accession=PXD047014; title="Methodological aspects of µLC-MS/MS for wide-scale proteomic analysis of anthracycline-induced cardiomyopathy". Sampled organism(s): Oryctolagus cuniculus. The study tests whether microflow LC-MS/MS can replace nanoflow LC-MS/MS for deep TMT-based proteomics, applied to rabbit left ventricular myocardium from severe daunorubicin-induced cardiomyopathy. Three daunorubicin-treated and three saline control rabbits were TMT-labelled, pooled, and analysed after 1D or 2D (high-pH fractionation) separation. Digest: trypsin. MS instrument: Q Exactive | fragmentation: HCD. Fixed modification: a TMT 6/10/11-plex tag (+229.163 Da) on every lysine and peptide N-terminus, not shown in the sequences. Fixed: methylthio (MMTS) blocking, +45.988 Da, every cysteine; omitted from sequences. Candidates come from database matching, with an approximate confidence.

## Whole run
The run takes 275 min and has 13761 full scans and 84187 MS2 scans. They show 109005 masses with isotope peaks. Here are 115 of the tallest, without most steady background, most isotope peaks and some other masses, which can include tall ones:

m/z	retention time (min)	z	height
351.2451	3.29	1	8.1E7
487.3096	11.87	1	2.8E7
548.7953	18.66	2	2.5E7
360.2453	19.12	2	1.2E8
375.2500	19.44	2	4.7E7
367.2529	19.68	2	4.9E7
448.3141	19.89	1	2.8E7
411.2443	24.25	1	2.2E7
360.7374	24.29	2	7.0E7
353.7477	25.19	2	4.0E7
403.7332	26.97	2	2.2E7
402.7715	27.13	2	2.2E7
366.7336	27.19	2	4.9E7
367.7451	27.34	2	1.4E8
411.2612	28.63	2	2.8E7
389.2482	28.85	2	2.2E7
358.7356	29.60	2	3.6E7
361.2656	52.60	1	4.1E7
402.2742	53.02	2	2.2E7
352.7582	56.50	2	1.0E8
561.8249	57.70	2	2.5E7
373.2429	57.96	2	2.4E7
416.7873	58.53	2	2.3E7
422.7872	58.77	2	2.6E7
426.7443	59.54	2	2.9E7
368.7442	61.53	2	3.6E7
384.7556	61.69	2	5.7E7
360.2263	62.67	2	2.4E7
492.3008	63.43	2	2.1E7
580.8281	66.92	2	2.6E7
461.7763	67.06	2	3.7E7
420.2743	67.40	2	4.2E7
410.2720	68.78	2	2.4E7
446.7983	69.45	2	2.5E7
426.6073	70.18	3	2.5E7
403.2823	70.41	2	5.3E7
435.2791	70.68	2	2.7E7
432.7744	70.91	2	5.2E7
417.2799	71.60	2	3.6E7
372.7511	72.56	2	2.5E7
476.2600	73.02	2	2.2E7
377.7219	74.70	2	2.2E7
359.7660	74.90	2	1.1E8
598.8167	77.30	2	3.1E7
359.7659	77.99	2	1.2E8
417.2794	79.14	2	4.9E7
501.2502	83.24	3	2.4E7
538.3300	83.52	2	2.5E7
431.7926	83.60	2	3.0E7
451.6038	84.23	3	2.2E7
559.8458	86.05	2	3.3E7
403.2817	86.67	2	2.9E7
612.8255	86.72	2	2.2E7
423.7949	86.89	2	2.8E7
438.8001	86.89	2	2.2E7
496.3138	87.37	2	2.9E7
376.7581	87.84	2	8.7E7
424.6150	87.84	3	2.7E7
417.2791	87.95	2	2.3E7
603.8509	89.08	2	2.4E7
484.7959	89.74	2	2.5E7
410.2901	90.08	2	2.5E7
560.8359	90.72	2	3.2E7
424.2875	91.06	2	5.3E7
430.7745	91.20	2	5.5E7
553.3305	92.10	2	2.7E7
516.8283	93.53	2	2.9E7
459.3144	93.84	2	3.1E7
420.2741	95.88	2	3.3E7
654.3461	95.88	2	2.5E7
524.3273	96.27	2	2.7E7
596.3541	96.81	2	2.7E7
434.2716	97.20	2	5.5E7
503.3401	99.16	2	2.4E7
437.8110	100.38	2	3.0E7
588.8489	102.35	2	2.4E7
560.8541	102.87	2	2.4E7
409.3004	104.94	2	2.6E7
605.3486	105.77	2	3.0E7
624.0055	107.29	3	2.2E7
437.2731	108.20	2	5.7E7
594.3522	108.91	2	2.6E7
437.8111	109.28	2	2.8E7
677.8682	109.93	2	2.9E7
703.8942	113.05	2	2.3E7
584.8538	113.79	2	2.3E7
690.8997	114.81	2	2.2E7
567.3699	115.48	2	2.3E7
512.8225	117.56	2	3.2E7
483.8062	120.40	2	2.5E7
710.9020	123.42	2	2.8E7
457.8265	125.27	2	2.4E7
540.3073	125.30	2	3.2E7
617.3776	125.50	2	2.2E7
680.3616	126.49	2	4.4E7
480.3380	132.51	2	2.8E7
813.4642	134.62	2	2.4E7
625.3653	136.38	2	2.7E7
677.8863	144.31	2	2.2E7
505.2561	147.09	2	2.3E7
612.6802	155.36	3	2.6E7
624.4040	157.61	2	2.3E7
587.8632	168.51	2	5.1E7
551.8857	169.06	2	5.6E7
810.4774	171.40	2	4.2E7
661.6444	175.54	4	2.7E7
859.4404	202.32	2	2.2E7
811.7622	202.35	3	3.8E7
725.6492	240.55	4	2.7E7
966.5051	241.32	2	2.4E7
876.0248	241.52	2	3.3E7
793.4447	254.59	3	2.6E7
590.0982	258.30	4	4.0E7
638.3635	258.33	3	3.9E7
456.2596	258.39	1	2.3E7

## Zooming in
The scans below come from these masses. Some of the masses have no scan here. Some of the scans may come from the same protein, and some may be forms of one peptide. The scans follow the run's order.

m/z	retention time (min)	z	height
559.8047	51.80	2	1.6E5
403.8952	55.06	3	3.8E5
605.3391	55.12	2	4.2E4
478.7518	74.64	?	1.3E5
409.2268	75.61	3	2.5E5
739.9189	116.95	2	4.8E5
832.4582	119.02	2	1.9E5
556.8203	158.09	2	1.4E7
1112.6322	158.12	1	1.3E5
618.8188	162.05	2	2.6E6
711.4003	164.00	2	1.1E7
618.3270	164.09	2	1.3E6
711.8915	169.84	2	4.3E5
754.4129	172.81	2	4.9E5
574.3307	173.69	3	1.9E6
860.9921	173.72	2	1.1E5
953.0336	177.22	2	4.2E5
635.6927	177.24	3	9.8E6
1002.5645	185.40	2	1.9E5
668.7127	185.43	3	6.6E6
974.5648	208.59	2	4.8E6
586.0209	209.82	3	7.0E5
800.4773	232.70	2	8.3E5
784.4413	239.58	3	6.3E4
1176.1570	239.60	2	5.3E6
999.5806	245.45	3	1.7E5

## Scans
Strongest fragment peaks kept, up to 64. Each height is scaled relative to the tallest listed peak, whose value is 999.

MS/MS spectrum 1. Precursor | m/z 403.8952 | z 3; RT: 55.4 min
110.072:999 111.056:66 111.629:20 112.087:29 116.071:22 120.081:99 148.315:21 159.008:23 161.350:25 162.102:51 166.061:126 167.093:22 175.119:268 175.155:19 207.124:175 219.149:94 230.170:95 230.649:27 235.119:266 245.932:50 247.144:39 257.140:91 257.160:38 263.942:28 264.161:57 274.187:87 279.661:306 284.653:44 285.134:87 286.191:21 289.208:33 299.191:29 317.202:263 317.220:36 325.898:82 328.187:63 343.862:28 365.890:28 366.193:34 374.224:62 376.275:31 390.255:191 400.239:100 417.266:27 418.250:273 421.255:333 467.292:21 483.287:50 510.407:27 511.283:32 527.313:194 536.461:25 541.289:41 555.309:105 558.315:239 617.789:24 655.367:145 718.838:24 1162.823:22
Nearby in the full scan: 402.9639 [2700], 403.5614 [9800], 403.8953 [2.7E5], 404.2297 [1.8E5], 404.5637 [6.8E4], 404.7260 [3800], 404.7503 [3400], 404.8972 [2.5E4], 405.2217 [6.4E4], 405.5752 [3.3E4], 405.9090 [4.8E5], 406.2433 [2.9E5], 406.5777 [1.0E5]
Assignment: STHPHFVR [high]
Protein: Myosin-7 (MYH7, G1TW48) (or a close relative)
Marked peaks: {"110.072": "Imm-H", "421.255": "y3", "279.661": "y4²⁺", "418.250": "b2", "175.119": "y1", "235.119": "HP internal", "317.202": "b1", "558.315": "y4", "527.313": "a3", "390.255": "a2", "207.124": "HP-CO internal", "655.367": "y5", "555.309": "b3", "400.239": "b2-H2O", "120.081": "Imm-F", "230.170": "tag ion", "219.149": "FV-CO internal", "257.140": "HF-CO internal", "285.134": "HF internal", "274.187": "y2", "328.187": "y5²⁺", "541.289": "y4-NH3", "247.144": "FV internal", "257.160": "y2-NH3", "289.208": "a1", "112.087": "Imm-R-NH3"}

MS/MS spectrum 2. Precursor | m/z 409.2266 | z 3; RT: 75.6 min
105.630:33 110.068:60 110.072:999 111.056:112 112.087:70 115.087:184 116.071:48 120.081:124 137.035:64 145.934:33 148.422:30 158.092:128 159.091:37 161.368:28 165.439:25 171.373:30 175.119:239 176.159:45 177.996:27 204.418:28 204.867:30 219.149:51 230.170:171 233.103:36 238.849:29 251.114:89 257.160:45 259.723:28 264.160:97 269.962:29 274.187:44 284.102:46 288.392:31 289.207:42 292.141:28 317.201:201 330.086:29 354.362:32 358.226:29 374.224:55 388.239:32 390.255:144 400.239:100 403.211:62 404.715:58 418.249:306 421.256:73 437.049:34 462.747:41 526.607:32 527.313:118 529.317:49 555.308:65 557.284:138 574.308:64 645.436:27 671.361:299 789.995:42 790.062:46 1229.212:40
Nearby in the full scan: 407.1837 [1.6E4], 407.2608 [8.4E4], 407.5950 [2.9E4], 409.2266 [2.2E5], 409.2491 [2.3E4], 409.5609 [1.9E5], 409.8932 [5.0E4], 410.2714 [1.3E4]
Against scan 1, this peptide measures about 15.99 Da heavier. Shared peaks include scan 1's b1, b2, b3, y1, y2 and y3. Moved by the same mass: scan 1's y4 to 574.308, y5 to 671.361.
Assignment: STHPH[+15.9949]FVR [medium]
Protein: Myosin-7 (MYH7, G1TW48) (or a close relative), if the peptide is right
Marked peaks: {"110.072": "Imm-H", "418.249": "b2", "671.361": "y5", "175.119": "y1", "317.201": "b1", "230.170": "tag ion", "390.255": "a2", "557.284": "y4-NH3", "158.092": "y1-NH3", "120.081": "Imm-F", "527.313": "a3", "400.239": "b2-H2O", "251.114": "PH[+15.9949] internal", "421.256": "y3", "112.087": "Imm-R-NH3", "555.308": "b3", "574.308": "y4", "403.211": "b5²⁺", "404.715": "y6²⁺", "257.160": "y2-NH3", "274.187": "y2", "289.207": "a1"}

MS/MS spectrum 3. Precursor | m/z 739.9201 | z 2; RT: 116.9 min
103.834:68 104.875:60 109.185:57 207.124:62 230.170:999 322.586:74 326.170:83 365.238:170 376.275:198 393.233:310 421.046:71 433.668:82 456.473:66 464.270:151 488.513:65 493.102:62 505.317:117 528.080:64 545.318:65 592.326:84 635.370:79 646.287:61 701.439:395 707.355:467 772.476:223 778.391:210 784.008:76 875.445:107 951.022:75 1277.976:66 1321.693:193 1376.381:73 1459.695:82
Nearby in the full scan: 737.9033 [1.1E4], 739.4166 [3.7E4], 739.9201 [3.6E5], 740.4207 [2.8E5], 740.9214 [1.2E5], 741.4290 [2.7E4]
Assignment: YAGADAPVEK [high]
Protein: Myosin-7 (MYH7, G1TW48)
Marked peaks: {"230.170": "tag ion", "707.355": "b5", "701.439": "y4", "393.233": "b1", "772.476": "y5", "778.391": "b6", "376.275": "y1", "365.238": "a1", "464.270": "b2", "505.317": "y2", "875.445": "b7", "592.326": "b4", "326.170": "PVE internal"}

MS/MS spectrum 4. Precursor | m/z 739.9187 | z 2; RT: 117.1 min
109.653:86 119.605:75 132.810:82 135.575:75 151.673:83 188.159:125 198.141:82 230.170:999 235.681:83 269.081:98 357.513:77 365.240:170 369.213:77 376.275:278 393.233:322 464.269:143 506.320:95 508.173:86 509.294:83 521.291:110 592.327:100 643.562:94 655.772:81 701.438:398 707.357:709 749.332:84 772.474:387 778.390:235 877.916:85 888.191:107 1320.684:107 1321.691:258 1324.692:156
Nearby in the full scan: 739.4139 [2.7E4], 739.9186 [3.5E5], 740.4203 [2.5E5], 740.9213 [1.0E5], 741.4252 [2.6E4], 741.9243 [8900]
The same precursor as scan 3 and at about the same time. The peaks in common include that scan's b1, b2, b4, b5, b6, y1, y4 and y5.
Assignment: YAGADAPVEK [high]
Protein: Myosin-7 (MYH7, G1TW48)
Marked peaks: {"230.170": "tag ion", "707.357": "b5", "701.438": "y4", "772.474": "y5", "393.233": "b1", "376.275": "y1", "778.390": "b6", "365.240": "a1", "464.269": "b2", "521.291": "b3", "592.327": "b4"}

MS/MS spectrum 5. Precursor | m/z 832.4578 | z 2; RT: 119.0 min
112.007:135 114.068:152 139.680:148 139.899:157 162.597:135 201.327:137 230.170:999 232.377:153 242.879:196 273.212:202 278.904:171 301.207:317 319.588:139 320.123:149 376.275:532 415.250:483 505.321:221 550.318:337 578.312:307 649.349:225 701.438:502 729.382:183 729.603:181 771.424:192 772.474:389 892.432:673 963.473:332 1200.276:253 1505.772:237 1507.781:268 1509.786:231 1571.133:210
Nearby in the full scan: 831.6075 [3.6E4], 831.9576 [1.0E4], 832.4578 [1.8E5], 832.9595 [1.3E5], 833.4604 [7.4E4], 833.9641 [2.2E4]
Against scan 3, this peptide measures about 185.08 Da heavier. The peaks in common include that scan's y1, y2, y4 and y5. Moved by the same mass: that scan's b1 to 578.312 (b3 here), b2 to 649.349 (b4 here), b5 to 892.432 (b7 here), b6 to 963.473 (b8 here).
Assignment: ANYAGADAPVEK [high]
Protein: Myosin-7 (MYH7, G1TW48)
Marked peaks: {"230.170": "tag ion", "892.432": "b7", "376.275": "y1", "701.438": "y4", "415.250": "b2", "772.474": "y5", "550.318": "a3", "963.473": "b8", "301.207": "b1", "578.312": "b3", "649.349": "b4", "505.321": "y2", "273.212": "a1"}

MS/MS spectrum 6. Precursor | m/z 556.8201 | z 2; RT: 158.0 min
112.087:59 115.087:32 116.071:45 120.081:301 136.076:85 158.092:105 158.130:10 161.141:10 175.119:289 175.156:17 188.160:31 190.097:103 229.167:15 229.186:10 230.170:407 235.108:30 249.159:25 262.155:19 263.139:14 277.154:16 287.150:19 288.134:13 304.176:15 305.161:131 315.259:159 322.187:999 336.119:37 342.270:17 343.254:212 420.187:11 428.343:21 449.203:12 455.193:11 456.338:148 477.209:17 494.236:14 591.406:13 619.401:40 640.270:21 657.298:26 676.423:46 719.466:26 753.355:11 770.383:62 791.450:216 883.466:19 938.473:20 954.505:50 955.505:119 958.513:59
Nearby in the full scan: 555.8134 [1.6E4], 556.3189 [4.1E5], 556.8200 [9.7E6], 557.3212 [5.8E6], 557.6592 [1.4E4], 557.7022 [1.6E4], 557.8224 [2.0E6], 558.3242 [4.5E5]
Assignment: ILYGDFR [high]
Protein: Myosin-7 (MYH7, G1TW48)
Marked peaks: {"322.187": "y2", "230.170": "tag ion", "120.081": "Imm-F", "175.119": "y1", "791.450": "b5", "343.254": "b1", "315.259": "a1", "456.338": "b2", "305.161": "y2-NH3", "158.092": "y1-NH3", "136.076": "Imm-Y", "770.383": "y6", "112.087": "Imm-R-NH3", "676.423": "b4", "619.401": "b3", "336.119": "YGD internal", "657.298": "y5", "249.159": "LY-CO internal", "428.343": "a2", "640.270": "y5-NH3", "477.209": "y4-NH3", "277.154": "LY internal", "304.176": "y2-H2O", "494.236": "y4", "591.406": "a3", "449.203": "LYGD internal", "420.187": "y3-NH3", "753.355": "y6-NH3"}

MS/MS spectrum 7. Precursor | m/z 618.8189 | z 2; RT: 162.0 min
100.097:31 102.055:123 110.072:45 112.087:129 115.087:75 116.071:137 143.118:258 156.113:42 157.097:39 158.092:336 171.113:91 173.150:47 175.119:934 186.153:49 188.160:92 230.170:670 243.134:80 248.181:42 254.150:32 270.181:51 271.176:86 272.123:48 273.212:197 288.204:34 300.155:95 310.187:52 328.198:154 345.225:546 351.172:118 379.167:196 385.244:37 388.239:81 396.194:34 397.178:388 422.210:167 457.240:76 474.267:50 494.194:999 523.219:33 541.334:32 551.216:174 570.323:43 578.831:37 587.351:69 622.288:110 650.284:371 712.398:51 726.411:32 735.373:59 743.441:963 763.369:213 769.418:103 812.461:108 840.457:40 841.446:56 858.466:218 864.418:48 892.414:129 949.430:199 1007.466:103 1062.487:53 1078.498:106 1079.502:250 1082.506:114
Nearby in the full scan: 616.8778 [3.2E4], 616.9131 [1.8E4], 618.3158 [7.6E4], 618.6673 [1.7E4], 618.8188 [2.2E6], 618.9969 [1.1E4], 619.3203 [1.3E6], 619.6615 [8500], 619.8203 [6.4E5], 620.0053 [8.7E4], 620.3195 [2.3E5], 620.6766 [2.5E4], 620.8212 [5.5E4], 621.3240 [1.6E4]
Assignment: CN[+0.9840]GVLEGIR [high]
Protein: Myosin-7 (MYH7, G1TW48) (or a close relative)
Marked peaks: {"494.194": "b2", "743.441": "y7", "175.119": "y1", "230.170": "tag ion", "345.225": "y3", "650.284": "b4", "158.092": "y1-NH3", "143.118": "GI-CO internal", "858.466": "y8", "763.369": "b5", "949.430": "b7", "379.167": "b1", "551.216": "b3", "328.198": "y3-NH3", "112.087": "Imm-R-NH3", "892.414": "b6", "102.055": "Imm-E", "351.172": "a1", "622.288": "a4", "300.155": "LEG internal", "171.113": "GI internal", "271.176": "y2-NH3", "243.134": "LE internal", "457.240": "y4-NH3", "587.351": "y5", "735.373": "a5", "841.446": "y8-NH3", "270.181": "GVL internal", "474.267": "y4", "272.123": "N[+0.9840]GV internal", "864.418": "a6", "570.323": "y5-NH3", "840.457": "y8-H2O", "157.097": "GV internal", "288.204": "y2", "523.219": "a3", "726.411": "y7-NH3"}

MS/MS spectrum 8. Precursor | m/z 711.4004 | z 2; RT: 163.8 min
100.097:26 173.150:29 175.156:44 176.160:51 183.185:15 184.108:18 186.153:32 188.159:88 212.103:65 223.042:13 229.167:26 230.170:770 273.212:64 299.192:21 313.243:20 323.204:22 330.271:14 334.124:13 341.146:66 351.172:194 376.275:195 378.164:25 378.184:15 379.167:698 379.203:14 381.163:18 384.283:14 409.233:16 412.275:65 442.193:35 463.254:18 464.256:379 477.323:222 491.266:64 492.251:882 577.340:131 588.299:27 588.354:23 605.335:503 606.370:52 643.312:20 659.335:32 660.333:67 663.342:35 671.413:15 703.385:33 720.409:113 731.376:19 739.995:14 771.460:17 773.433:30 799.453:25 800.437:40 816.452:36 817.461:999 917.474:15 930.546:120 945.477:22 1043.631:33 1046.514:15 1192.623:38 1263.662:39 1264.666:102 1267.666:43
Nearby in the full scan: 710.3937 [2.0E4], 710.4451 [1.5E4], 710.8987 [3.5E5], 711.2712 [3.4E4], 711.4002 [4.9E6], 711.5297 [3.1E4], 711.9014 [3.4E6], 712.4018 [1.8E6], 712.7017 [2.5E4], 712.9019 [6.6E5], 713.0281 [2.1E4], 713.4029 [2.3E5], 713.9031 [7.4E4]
Assignment: CIIPNETK [low]; or CLIPNETK [low]
Protein: Myosin-7 (MYH7, G1TW48) (or a close relative)
Marked peaks (best match): {"817.461": "y5", "492.251": "b2", "230.170": "tag ion", "379.167": "b1", "605.335": "b3", "464.256": "a2", "477.323": "y2", "376.275": "y1", "351.172": "a1", "577.340": "a3", "930.546": "y6", "720.409": "y4", "341.146": "PNE internal", "212.103": "PN internal", "606.370": "y3", "800.437": "y5-NH3", "442.193": "PNET internal", "703.385": "y4-NH3", "1043.631": "y7", "799.453": "y5-H2O", "588.354": "y3-H2O", "945.477": "b6", "184.108": "PN-CO internal", "409.233": "y5²⁺", "917.474": "a6", "1046.514": "b7"}

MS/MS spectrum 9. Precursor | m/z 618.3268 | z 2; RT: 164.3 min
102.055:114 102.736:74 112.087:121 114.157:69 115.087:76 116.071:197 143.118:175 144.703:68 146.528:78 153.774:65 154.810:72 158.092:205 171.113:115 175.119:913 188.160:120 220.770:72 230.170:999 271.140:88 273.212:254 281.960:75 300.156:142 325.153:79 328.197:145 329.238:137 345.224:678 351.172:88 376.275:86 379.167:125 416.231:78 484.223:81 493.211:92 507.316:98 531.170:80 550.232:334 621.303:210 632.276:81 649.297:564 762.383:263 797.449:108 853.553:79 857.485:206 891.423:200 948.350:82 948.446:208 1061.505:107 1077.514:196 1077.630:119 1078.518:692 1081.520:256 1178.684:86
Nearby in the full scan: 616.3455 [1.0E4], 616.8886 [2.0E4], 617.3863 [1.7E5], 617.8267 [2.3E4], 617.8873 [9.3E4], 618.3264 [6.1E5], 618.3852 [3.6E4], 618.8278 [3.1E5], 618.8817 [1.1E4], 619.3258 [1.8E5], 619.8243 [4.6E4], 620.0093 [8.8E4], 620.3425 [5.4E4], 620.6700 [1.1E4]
Compared with scan 7, the neutral mass is about 0.98 Da lighter. Recurring here: scan 7's b1, y1 and y3. Shifted by that mass: scan 7's b2 to 493.211, b3 to 550.232, b4 to 649.297, b5 to 762.383, b6 to 891.423.
Assignment: CNGVLEGIR [high]
Protein: Myosin-7 (MYH7, G1TW48) (or a close relative)
Marked peaks: {"230.170": "tag ion", "175.119": "y1", "345.224": "y3", "649.297": "b4", "550.232": "b3", "762.383": "b5", "621.303": "a4", "948.446": "b7", "857.485": "y8", "158.092": "y1-NH3", "891.423": "b6", "143.118": "GI-CO internal", "328.197": "y3-NH3", "300.156": "LEG internal", "379.167": "b1", "112.087": "Imm-R-NH3", "171.113": "GI internal", "102.055": "Imm-E", "493.211": "b2", "351.172": "a1", "271.140": "NGV internal", "632.276": "b4-NH3"}

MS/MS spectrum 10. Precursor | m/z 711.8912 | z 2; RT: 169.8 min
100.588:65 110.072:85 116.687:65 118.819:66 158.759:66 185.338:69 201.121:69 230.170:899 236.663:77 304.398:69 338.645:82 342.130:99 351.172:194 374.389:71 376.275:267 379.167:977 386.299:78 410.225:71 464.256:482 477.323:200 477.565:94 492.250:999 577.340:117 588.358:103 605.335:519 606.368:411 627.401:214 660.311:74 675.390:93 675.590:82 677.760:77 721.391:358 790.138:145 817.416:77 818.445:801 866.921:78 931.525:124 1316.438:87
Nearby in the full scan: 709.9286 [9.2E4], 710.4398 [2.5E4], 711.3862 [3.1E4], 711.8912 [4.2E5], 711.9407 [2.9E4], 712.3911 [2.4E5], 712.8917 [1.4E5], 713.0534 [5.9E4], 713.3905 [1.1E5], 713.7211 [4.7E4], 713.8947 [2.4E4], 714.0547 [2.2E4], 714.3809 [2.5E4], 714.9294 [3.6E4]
Assignment: CIIPN[+0.9840]ETK [low]; or CLIPN[+0.9840]ETK [low]
Protein: Myosin-7 (MYH7, G1TW48) (or a close relative)
Marked peaks (best match): {"492.250": "b2", "379.167": "b1", "230.170": "tag ion", "818.445": "y5", "605.335": "b3", "464.256": "a2", "606.368": "y3", "721.391": "y4", "376.275": "y1", "477.323": "y2", "351.172": "a1", "931.525": "y6", "577.340": "a3", "588.358": "y3-H2O", "342.130": "PN[+0.9840]E internal", "817.416": "b5"}

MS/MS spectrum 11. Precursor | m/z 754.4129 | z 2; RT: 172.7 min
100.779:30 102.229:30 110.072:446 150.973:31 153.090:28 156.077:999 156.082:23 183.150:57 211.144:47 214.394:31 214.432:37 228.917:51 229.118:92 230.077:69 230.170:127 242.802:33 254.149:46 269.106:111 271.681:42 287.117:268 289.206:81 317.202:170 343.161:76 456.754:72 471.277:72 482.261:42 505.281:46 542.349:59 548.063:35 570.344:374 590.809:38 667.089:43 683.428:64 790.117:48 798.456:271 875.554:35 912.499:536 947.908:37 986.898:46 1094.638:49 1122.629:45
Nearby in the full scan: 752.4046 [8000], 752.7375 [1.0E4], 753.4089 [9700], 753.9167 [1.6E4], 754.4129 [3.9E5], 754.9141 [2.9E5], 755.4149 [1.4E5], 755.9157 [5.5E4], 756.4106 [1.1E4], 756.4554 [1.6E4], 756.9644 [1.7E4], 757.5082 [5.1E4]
Assignment: SPGVIDNPLVMH [high]
Protein: Myosin-7 (MYH7, G1TW48)
Marked peaks: {"156.077": "y1", "912.499": "b7", "110.072": "Imm-H", "570.344": "b4", "798.456": "b6", "287.117": "y2", "317.202": "b1", "230.170": "tag ion", "269.106": "y2-H2O", "229.118": "ID internal", "289.206": "a1", "343.161": "IDN internal", "471.277": "b3", "230.077": "DN internal", "683.428": "b5", "542.349": "a4", "183.150": "PL-CO internal", "1094.638": "a9", "211.144": "PL internal", "254.149": "PGV internal", "1122.629": "b9", "482.261": "PGVID internal"}

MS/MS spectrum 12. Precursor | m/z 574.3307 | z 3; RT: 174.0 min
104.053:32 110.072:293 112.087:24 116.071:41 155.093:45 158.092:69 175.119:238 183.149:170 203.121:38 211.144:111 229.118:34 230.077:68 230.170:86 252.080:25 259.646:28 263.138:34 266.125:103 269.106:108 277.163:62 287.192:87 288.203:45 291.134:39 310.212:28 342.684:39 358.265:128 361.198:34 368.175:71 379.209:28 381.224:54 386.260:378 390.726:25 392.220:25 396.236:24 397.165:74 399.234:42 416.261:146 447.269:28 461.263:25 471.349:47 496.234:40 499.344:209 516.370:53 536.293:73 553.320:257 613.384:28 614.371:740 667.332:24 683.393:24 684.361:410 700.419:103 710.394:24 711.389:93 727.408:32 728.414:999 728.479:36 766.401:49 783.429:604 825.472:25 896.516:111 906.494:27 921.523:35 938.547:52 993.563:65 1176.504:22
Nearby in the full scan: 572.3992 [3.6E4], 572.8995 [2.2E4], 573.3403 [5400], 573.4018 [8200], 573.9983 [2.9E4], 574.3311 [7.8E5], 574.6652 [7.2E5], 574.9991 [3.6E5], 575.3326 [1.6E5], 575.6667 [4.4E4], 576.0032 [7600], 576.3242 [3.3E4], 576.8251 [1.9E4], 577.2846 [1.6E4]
Assignment: GVIDNPLVMHQLR [high]
Protein: Myosin-7 (MYH7, G1TW48)
Marked peaks: {"728.414": "b5", "614.371": "b4", "783.429": "y6", "684.361": "y5", "386.260": "b2", "110.072": "Imm-H", "553.320": "y4", "175.119": "y1", "499.344": "b3", "183.149": "PL-CO internal", "416.261": "y3", "358.265": "a2", "211.144": "PL internal", "896.516": "y7", "269.106": "MH internal", "266.125": "HQ internal", "700.419": "a5", "711.389": "b5-NH3", "287.192": "b1", "230.170": "tag ion", "397.165": "MHQ internal", "536.293": "y4-NH3", "368.175": "VMH internal", "158.092": "y1-NH3", "230.077": "DN internal", "993.563": "y8", "277.163": "y4²⁺", "938.547": "b7", "766.401": "y6-NH3", "471.349": "a3", "288.203": "y2", "399.234": "y3-NH3", "496.234": "VMHQ internal", "342.684": "y5²⁺", "921.523": "b7-NH3", "229.118": "ID internal", "104.053": "Imm-M", "310.212": "PLV internal", "379.209": "HQL internal", "825.472": "b6", "392.220": "y6²⁺", "112.087": "Imm-R-NH3", "667.332": "y5-NH3"}

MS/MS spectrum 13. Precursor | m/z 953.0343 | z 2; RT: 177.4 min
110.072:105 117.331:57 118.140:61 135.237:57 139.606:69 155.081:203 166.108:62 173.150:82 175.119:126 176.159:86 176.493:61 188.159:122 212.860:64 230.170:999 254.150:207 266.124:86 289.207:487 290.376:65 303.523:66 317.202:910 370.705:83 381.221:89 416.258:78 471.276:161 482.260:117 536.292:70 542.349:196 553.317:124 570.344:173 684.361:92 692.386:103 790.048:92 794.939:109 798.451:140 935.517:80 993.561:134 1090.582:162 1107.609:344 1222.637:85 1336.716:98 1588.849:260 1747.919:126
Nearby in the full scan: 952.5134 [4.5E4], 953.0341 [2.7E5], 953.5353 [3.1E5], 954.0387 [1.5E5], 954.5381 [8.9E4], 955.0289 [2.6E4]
Against scan 12, the neutral mass is about 184.08 Da heavier. Shared peaks include scan 12's y1, y3, y4, y5 and y8. Shifted by that mass: that scan's b1 to 471.276 (b3 here), b2 to 570.344 (b4 here), b4 to 798.451 (b6 here).
Assignment: SPGVIDNPLVMHQLR [high]
Protein: Myosin-7 (MYH7, G1TW48)
Marked peaks: {"230.170": "tag ion", "317.202": "b1", "289.207": "a1", "1107.609": "y9", "1588.849": "y14", "254.150": "PGV internal", "155.081": "PG internal", "542.349": "a4", "570.344": "b4", "1090.582": "y9-NH3", "471.276": "b3", "798.451": "b6", "993.561": "y8", "175.119": "y1", "553.317": "y4", "482.260": "PGVID internal", "794.939": "y14²⁺", "110.072": "Imm-H", "684.361": "y5", "266.124": "HQ internal", "1222.637": "y10", "416.258": "y3", "536.292": "y4-NH3"}

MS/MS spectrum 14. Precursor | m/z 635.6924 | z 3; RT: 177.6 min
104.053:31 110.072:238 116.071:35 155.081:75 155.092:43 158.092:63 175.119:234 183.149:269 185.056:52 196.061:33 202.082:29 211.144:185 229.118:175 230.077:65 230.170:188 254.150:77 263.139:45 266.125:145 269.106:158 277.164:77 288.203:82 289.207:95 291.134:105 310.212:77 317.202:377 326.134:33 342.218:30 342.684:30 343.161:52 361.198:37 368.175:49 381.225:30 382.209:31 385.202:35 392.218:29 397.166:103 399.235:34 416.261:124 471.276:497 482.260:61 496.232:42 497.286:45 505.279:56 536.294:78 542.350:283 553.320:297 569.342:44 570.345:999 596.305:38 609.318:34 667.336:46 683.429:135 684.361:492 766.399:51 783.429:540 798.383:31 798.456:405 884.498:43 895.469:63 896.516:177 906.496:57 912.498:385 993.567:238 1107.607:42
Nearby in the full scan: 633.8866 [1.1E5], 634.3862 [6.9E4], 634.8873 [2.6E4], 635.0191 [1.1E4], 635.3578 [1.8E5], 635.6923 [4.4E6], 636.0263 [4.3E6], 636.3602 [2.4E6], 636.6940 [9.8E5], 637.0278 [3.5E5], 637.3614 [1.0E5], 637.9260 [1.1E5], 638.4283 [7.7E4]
The same neutral mass as scan 13, in a different charge state and at about the same time. The peaks in common include that scan's b4, b6, y1, y3, y4, y5, y8 and y9.
Assignment: SPGVIDNPLVMHQLR [high]
Protein: Myosin-7 (MYH7, G1TW48)
Marked peaks: {"570.345": "b4", "783.429": "y6", "471.276": "b3", "684.361": "y5", "798.456": "b6", "912.498": "b7", "317.202": "b1", "553.320": "y4", "542.350": "a4", "183.149": "PL-CO internal", "110.072": "Imm-H", "993.567": "y8", "175.119": "y1", "230.170": "tag ion", "211.144": "PL internal", "896.516": "y7", "229.118": "ID internal", "269.106": "MH internal", "266.125": "HQ internal", "683.429": "b5", "416.261": "y3", "397.166": "MHQ internal", "289.207": "a1", "288.203": "y2", "536.294": "y4-NH3", "254.150": "PGV internal", "277.164": "y4²⁺", "310.212": "PLV internal", "155.081": "PG internal", "230.077": "DN internal", "158.092": "y1-NH3", "895.469": "b7-NH3", "482.260": "PGVID internal", "343.161": "IDN internal", "766.399": "y6-NH3", "368.175": "VMH internal", "667.336": "y5-NH3", "497.286": "y8²⁺", "884.498": "a7", "496.232": "VMHQ internal", "1107.607": "y9", "596.305": "PGVIDN internal", "399.235": "y3-NH3", "104.053": "Imm-M", "342.684": "y5²⁺", "202.082": "DN-CO internal", "392.218": "y6²⁺"}

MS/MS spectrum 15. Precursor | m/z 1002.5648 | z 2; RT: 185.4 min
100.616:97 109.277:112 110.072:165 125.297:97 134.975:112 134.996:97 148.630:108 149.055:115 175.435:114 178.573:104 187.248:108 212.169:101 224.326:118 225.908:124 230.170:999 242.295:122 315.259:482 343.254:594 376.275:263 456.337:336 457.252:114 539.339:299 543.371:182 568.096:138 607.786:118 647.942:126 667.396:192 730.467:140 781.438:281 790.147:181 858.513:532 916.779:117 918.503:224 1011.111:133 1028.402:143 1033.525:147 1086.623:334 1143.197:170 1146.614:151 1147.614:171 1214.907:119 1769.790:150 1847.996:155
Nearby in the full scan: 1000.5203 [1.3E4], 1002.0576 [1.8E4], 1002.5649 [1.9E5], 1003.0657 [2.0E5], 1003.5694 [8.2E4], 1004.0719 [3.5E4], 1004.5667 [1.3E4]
Assignment: LLSSLDIDHNQYK [high]
Protein: Myosin-7 (MYH7, G1TW48)
Marked peaks: {"230.170": "tag ion", "343.254": "b1", "858.513": "b6", "315.259": "a1", "456.337": "b2", "1086.623": "b8", "539.339": "y2", "781.438": "y4", "376.275": "y1", "918.503": "y5", "667.396": "y3", "543.371": "b3", "1147.614": "y7 M+1", "110.072": "Imm-H", "1146.614": "y7", "1033.525": "y6"}

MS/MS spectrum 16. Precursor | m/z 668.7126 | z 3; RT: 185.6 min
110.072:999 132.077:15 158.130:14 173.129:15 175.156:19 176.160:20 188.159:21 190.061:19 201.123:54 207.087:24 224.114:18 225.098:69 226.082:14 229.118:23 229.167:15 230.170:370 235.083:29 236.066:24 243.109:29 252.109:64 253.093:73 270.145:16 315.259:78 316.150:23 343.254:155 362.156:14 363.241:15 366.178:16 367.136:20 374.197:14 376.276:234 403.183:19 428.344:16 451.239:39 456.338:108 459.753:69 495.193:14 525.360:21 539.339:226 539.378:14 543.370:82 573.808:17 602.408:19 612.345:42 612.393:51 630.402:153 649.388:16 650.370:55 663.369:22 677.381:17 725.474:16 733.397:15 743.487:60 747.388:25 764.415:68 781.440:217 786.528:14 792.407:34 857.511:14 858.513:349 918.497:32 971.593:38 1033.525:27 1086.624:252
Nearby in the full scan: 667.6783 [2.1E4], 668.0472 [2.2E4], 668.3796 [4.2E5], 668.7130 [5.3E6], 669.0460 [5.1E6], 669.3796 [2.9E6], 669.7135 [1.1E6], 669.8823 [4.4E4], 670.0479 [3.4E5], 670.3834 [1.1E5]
Same neutral mass as scan 15, in a different charge state and at about the same time. Recurring here: that scan's b3, b6, b8, y1, y2, y4, y5 and y6.
Assignment: LLSSLDIDHNQYK [high]
Protein: Myosin-7 (MYH7, G1TW48)
Marked peaks: {"110.072": "Imm-H", "230.170": "tag ion", "858.513": "b6", "1086.624": "b8", "376.276": "y1", "539.339": "y2", "781.440": "y4", "343.254": "b1", "630.402": "b4", "456.338": "b2", "543.370": "b3", "315.259": "a1", "253.093": "DH internal", "459.753": "y5²⁺", "225.098": "DH-CO internal", "764.415": "y4-NH3", "252.109": "HN internal", "743.487": "b5", "650.370": "y3-NH3", "201.123": "LS internal", "612.393": "b4-H2O", "612.345": "b9²⁺", "451.239": "y5-NH3²⁺", "971.593": "b7", "918.497": "y5", "243.109": "NQ internal", "1033.525": "y6", "316.150": "SLD internal", "229.118": "LD internal", "525.360": "b3-H2O", "367.136": "DHN internal", "403.183": "SSLD internal", "602.408": "a4", "224.114": "HN-CO internal", "573.808": "y7²⁺", "649.388": "y3-H2O", "428.344": "a2", "366.178": "IDH internal", "725.474": "b5-H2O", "173.129": "LS-CO internal", "733.397": "b11²⁺", "495.193": "DHNQ internal"}

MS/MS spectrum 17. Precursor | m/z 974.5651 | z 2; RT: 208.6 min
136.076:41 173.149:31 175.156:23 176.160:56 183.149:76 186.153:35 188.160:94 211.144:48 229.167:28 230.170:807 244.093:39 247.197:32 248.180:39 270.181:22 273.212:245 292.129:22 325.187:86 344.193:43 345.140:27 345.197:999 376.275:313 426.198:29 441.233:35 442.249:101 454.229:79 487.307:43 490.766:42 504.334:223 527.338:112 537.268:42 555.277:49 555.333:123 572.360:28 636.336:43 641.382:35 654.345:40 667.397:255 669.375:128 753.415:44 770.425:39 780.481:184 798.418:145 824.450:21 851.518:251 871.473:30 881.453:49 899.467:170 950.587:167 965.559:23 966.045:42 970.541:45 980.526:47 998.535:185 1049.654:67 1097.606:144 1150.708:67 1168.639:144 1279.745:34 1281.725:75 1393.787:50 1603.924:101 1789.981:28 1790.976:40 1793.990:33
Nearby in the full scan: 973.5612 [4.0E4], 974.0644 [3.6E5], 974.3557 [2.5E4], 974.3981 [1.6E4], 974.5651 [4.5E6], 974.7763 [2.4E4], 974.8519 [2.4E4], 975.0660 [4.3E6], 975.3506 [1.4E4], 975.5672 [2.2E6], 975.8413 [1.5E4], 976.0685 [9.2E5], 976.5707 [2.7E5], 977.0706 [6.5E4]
Assignment: DPLNETVVALYQK [high]
Protein: Myosin-7 (MYH7, G1TW48)
Marked peaks: {"345.197": "b1", "230.170": "tag ion", "376.275": "y1", "667.397": "y3", "851.518": "y5", "504.334": "y2", "998.535": "b7", "780.481": "y4", "899.467": "b6", "950.587": "y6", "798.418": "b5", "1097.606": "b8", "1168.639": "b9", "669.375": "b4", "555.333": "b3", "527.338": "a3", "1603.924": "y12", "442.249": "b2", "325.187": "PLN internal", "454.229": "PLNE internal", "183.149": "PL-CO internal", "1281.725": "b10", "1150.708": "y8", "1049.654": "y7", "1393.787": "y10", "555.277": "PLNET internal", "881.453": "b6-H2O", "211.144": "PL internal", "980.526": "b7-H2O", "970.541": "a7", "487.307": "y2-NH3", "966.045": "precursor-NH3²⁺", "136.076": "Imm-Y", "654.345": "PLNETV internal", "244.093": "NE internal", "770.425": "a5", "641.382": "a4", "1279.745": "y9", "871.473": "a6", "345.140": "NET internal", "965.559": "precursor-H2O²⁺", "292.129": "YQ internal", "270.181": "VVA internal"}

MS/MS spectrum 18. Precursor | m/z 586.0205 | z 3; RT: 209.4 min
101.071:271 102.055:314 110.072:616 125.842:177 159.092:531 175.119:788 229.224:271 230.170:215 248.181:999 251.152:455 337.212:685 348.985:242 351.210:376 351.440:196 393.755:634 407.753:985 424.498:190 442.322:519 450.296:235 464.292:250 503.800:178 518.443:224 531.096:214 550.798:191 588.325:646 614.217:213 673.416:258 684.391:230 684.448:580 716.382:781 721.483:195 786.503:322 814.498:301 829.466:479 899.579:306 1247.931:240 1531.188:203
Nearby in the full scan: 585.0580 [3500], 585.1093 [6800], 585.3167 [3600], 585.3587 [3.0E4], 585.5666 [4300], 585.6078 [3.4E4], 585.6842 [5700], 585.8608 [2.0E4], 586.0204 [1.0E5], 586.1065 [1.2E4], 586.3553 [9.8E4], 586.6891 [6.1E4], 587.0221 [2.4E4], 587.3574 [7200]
Assignment: RDSLLIIQWNIR [high]
Protein: Myosin-7 (MYH7, G1TW48)
Marked peaks: {"407.753": "b5²⁺", "175.119": "y1", "716.382": "y5", "588.325": "b3", "159.092": "Imm-W", "829.466": "y6", "251.152": "b2²⁺", "351.210": "b4²⁺", "786.503": "a5", "814.498": "b5", "101.071": "Imm-Q", "464.292": "b6²⁺", "684.391": "b4-NH3", "230.170": "tag ion"}

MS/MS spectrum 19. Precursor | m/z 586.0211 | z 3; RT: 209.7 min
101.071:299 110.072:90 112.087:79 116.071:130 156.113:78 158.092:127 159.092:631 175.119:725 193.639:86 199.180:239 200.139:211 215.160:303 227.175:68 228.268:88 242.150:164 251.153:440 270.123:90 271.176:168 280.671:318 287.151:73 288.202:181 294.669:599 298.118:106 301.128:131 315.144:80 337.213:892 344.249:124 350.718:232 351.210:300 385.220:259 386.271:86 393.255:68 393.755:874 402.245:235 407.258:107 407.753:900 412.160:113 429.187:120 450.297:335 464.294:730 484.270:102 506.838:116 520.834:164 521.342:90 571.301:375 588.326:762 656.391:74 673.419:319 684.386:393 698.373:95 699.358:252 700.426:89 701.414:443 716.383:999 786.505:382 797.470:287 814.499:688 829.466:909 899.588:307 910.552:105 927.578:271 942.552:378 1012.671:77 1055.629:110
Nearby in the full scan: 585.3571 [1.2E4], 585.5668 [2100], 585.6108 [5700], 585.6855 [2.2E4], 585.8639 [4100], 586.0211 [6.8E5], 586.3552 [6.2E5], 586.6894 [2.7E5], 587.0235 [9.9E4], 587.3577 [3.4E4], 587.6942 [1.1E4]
Same precursor as scan 18 and at about the same time. Shared peaks include that scan's b3, b4²⁺, b5, b5²⁺, b6²⁺, y1, y5 and y6.
Assignment: RDSLLIIQWNIR [high]
Protein: Myosin-7 (MYH7, G1TW48)
Marked peaks: {"716.383": "y5", "829.466": "y6", "407.753": "b5²⁺", "588.326": "b3", "464.294": "b6²⁺", "175.119": "y1", "814.499": "b5", "159.092": "Imm-W", "294.669": "b3²⁺", "701.414": "b4", "251.153": "b2²⁺", "684.386": "b4-NH3", "786.505": "a5", "942.552": "y7", "571.301": "b3-NH3", "673.419": "a4", "899.588": "a6", "351.210": "b4²⁺", "101.071": "Imm-Q", "797.470": "b5-NH3", "927.578": "b6", "385.220": "y3-NH3", "699.358": "y5-NH3", "199.180": "LL-CO internal", "402.245": "y3", "288.202": "y2", "271.176": "y2-NH3", "242.150": "b2-H2O²⁺", "520.834": "b7²⁺", "301.128": "WN internal", "158.092": "y1-NH3", "429.187": "QWN internal", "1055.629": "y8", "910.552": "b6-NH3", "484.270": "b2-NH3", "386.271": "b1", "193.639": "b1²⁺", "315.144": "QW internal", "112.087": "Imm-R-NH3", "287.151": "QW-CO internal", "227.175": "LL internal"}

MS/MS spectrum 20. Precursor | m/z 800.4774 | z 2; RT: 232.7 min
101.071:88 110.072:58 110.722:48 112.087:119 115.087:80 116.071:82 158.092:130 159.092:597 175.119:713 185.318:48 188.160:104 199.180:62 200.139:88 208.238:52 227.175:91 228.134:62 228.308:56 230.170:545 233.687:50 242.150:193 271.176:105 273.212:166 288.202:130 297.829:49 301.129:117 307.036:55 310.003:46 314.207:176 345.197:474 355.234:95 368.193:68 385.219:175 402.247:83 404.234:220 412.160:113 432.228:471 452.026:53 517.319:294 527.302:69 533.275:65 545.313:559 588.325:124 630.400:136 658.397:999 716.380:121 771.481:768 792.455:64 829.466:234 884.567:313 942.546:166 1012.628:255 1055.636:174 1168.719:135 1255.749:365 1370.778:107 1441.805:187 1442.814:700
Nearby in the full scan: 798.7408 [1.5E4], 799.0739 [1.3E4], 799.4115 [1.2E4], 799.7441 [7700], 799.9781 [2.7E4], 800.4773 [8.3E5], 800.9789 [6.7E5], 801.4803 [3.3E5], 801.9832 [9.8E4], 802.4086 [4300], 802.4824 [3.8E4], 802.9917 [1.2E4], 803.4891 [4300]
Compared with scan 18, the neutral mass is about 156.10 Da lighter. Shared peaks include scan 18's y1, y5 and y6. Moved by the same mass: scan 18's b3 to 432.228 (b2 here), b5 to 658.397 (b4 here).
Assignment: DSLLIIQWNIR [high]
Protein: Myosin-7 (MYH7, G1TW48)
Marked peaks: {"658.397": "b4", "771.481": "b5", "175.119": "y1", "159.092": "Imm-W", "545.313": "b3", "230.170": "tag ion", "345.197": "b1", "432.228": "b2", "1255.749": "y10", "884.567": "b6", "517.319": "a3", "1012.628": "b7", "829.466": "y6", "404.234": "a2", "242.150": "IQ internal", "314.207": "SLL internal", "385.219": "y3-NH3", "1055.636": "y8", "942.546": "y7", "630.400": "a4", "1168.719": "y9", "158.092": "y1-NH3", "288.202": "y2", "588.325": "y4", "716.380": "y5", "112.087": "Imm-R-NH3", "301.129": "WN internal", "271.176": "y2-NH3", "355.234": "IIQ internal", "227.175": "LL internal", "200.139": "NI-CO internal", "101.071": "Imm-Q", "402.247": "y3", "527.302": "b3-H2O", "199.180": "LL-CO internal", "228.134": "NI internal"}

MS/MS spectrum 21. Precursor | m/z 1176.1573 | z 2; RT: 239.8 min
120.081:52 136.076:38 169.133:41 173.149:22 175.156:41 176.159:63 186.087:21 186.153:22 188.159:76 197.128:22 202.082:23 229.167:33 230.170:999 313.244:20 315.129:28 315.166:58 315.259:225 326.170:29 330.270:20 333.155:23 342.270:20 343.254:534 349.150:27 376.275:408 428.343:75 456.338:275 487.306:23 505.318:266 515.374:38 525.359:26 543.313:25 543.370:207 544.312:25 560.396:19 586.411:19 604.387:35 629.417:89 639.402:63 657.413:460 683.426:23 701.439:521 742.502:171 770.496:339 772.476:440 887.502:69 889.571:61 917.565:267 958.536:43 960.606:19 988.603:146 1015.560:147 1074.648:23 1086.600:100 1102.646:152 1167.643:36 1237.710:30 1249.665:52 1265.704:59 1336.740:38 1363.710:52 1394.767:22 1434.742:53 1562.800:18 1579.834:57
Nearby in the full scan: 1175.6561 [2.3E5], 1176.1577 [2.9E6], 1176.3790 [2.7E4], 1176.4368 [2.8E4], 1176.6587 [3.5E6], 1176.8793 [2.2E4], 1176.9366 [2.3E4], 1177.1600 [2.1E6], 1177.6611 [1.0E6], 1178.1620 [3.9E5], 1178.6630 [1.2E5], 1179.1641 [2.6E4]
Compared with scan 5, the neutral mass is about 687.40 Da heavier. The peaks in common include that scan's y1, y2, y4 and y5. Shifted by that mass: scan 5's b1 to 988.603 (b7 here), b2 to 1102.646 (b8 here), b3 to 1265.704 (b9 here), b4 to 1336.740 (b10 here), b7 to 1579.834 (b13 here).
Assignment: LLSNLFANYAGADAPVEK [high]
Protein: Myosin-7 (MYH7, G1TW48)
Marked peaks: {"230.170": "tag ion", "343.254": "b1", "701.439": "y4", "657.413": "b4", "772.476": "y5", "376.275": "y1", "770.496": "b5", "456.338": "b2", "917.565": "b6", "505.318": "y2", "315.259": "a1", "543.370": "b3", "742.502": "a5", "1102.646": "b8", "1015.560": "y8", "988.603": "b7", "1086.600": "y9", "629.417": "a4", "428.343": "a2", "887.502": "y6", "639.402": "b4-H2O", "889.571": "a6", "1265.704": "b9", "315.166": "LSN internal", "1579.834": "b13", "1434.742": "y12", "1249.665": "y10", "120.081": "Imm-F", "1363.710": "y11", "958.536": "y7", "169.133": "PV-CO internal", "1336.740": "b10", "515.374": "a3", "136.076": "Imm-Y", "1167.643": "precursor-NH3²⁺", "604.387": "y3", "1237.710": "a9", "326.170": "PVE internal", "315.129": "AGAD internal", "349.150": "ANY internal", "525.359": "b3-H2O", "1074.648": "a8", "487.306": "y2-H2O", "202.082": "SN internal", "683.426": "y4-H2O", "333.155": "FAN internal", "197.128": "PV internal", "186.087": "AN internal", "960.606": "a7", "1562.800": "b13-NH3"}

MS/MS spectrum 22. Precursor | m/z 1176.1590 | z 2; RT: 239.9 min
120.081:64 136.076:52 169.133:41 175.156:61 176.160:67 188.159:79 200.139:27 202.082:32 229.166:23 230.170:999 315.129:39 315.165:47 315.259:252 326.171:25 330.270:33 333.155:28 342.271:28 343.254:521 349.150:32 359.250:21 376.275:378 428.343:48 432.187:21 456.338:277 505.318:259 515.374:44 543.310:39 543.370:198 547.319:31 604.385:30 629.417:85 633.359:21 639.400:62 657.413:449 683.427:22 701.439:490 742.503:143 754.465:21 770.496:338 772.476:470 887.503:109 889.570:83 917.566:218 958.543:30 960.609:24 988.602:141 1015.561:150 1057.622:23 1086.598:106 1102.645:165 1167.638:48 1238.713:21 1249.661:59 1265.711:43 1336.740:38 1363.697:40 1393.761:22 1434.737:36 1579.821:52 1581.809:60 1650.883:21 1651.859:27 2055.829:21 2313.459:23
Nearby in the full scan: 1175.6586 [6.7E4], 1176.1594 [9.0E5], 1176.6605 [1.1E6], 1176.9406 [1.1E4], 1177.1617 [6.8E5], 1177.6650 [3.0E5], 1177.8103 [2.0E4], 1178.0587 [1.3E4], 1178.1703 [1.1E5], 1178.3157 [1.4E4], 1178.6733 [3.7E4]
Same precursor as scan 21 and at about the same time. Recurring here: scan 21's y5, y6, y7, y8, y9, y10, y11 and y12.
Assignment: LLSNLFANYAGADAPVEK [high]
Protein: Myosin-7 (MYH7, G1TW48)
Marked peaks: {"230.170": "tag ion", "343.254": "b1", "701.439": "y4", "772.476": "y5", "657.413": "b4", "376.275": "y1", "770.496": "b5", "456.338": "b2", "505.318": "y2", "315.259": "a1", "917.566": "b6", "543.370": "b3", "1102.645": "b8", "1015.561": "y8", "742.503": "a5", "988.602": "b7", "887.503": "y6", "1086.598": "y9", "629.417": "a4", "889.570": "a6", "120.081": "Imm-F", "639.400": "b4-H2O", "1581.809": "y13", "1249.661": "y10", "1579.821": "b13", "136.076": "Imm-Y", "1167.638": "precursor-NH3²⁺", "428.343": "a2", "315.165": "LSN internal", "515.374": "a3", "1265.711": "b9", "1363.697": "y11", "315.129": "AGAD internal", "1336.740": "b10", "1434.737": "y12", "349.150": "ANY internal", "202.082": "SN internal", "604.385": "y3", "958.543": "y7", "333.155": "FAN internal", "326.171": "PVE internal", "960.609": "a7", "1393.761": "b11", "683.427": "y4-H2O", "754.465": "y5-H2O", "359.250": "y1-NH3"}

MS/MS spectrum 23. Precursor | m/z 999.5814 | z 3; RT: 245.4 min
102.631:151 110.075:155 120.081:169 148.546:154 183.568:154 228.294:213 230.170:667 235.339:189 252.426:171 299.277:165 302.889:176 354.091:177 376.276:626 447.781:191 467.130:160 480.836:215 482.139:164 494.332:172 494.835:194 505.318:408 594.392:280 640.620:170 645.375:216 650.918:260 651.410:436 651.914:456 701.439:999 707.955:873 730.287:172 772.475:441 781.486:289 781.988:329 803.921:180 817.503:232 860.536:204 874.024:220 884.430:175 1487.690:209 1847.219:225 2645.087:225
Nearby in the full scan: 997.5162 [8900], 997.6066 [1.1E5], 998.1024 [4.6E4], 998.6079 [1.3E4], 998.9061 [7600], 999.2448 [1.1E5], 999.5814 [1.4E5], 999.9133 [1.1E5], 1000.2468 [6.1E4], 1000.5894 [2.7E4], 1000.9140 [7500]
Assignment: SSLKLLSNLFANYAGADAPVEK via the M+1 peak [fairly high]
Protein: Myosin-7 (MYH7, G1TW48)
Marked peaks: {"701.439": "y4", "707.955": "b9²⁺", "230.170": "tag ion", "376.276": "y1", "651.914": "b8²⁺ M+1", "772.475": "y5", "651.410": "b8²⁺", "505.318": "y2", "781.988": "b10²⁺ M+1", "781.486": "b10²⁺", "594.392": "b7²⁺", "874.024": "b12²⁺", "494.835": "b5²⁺ M+1", "494.332": "b5²⁺", "120.081": "Imm-F"}

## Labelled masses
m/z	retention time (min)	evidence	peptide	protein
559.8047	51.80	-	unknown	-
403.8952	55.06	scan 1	STHPHFVR	MYH7 (or a close relative)
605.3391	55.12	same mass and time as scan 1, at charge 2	STHPHFVR	MYH7 (or a close relative)
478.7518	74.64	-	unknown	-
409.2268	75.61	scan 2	STHPH[+15.9949]FVR (uncertain)	MYH7 (or a close relative), if the peptide is right
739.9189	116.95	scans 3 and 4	YAGADAPVEK	MYH7
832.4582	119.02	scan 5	ANYAGADAPVEK	MYH7
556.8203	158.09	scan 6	ILYGDFR	MYH7
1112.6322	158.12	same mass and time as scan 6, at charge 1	ILYGDFR	MYH7
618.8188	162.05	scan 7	CN[+0.9840]GVLEGIR	MYH7 (or a close relative)
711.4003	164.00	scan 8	CIIPNETK (I or L uncertain)	MYH7 (or a close relative)
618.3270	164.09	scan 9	CNGVLEGIR	MYH7 (or a close relative)
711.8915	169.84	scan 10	CIIPN[+0.9840]ETK (I or L uncertain)	MYH7 (or a close relative)
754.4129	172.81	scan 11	SPGVIDNPLVMH	MYH7
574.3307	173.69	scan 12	GVIDNPLVMHQLR	MYH7
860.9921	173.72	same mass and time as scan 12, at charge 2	GVIDNPLVMHQLR	MYH7
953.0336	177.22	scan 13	SPGVIDNPLVMHQLR	MYH7
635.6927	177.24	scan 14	SPGVIDNPLVMHQLR	MYH7
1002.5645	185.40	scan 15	LLSSLDIDHNQYK	MYH7
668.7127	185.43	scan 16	LLSSLDIDHNQYK	MYH7
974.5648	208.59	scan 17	DPLNETVVALYQK	MYH7
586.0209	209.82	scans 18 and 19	RDSLLIIQWNIR	MYH7
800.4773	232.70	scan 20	DSLLIIQWNIR	MYH7
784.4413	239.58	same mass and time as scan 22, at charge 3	LLSNLFANYAGADAPVEK	MYH7
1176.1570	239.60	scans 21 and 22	LLSNLFANYAGADAPVEK	MYH7
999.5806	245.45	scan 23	SSLKLLSNLFANYAGADAPVEK via the M+1 peak	MYH7

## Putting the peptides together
- Scans 1, 3, 4, 5, 6, 7, 8, 9, 10, 11, 12, 13, 14, 15, 16, 17, 18, 19, 20, 21, 22 and 23: 15 peptides of Myosin-7 (MYH7, G1TW48). These scans cover residues 599-633, 664-703, 713-719, 745-757 and 808-819 of its 1935 residues. 3 of the peptides could also come from a close relative. Scan 2 may belong here too.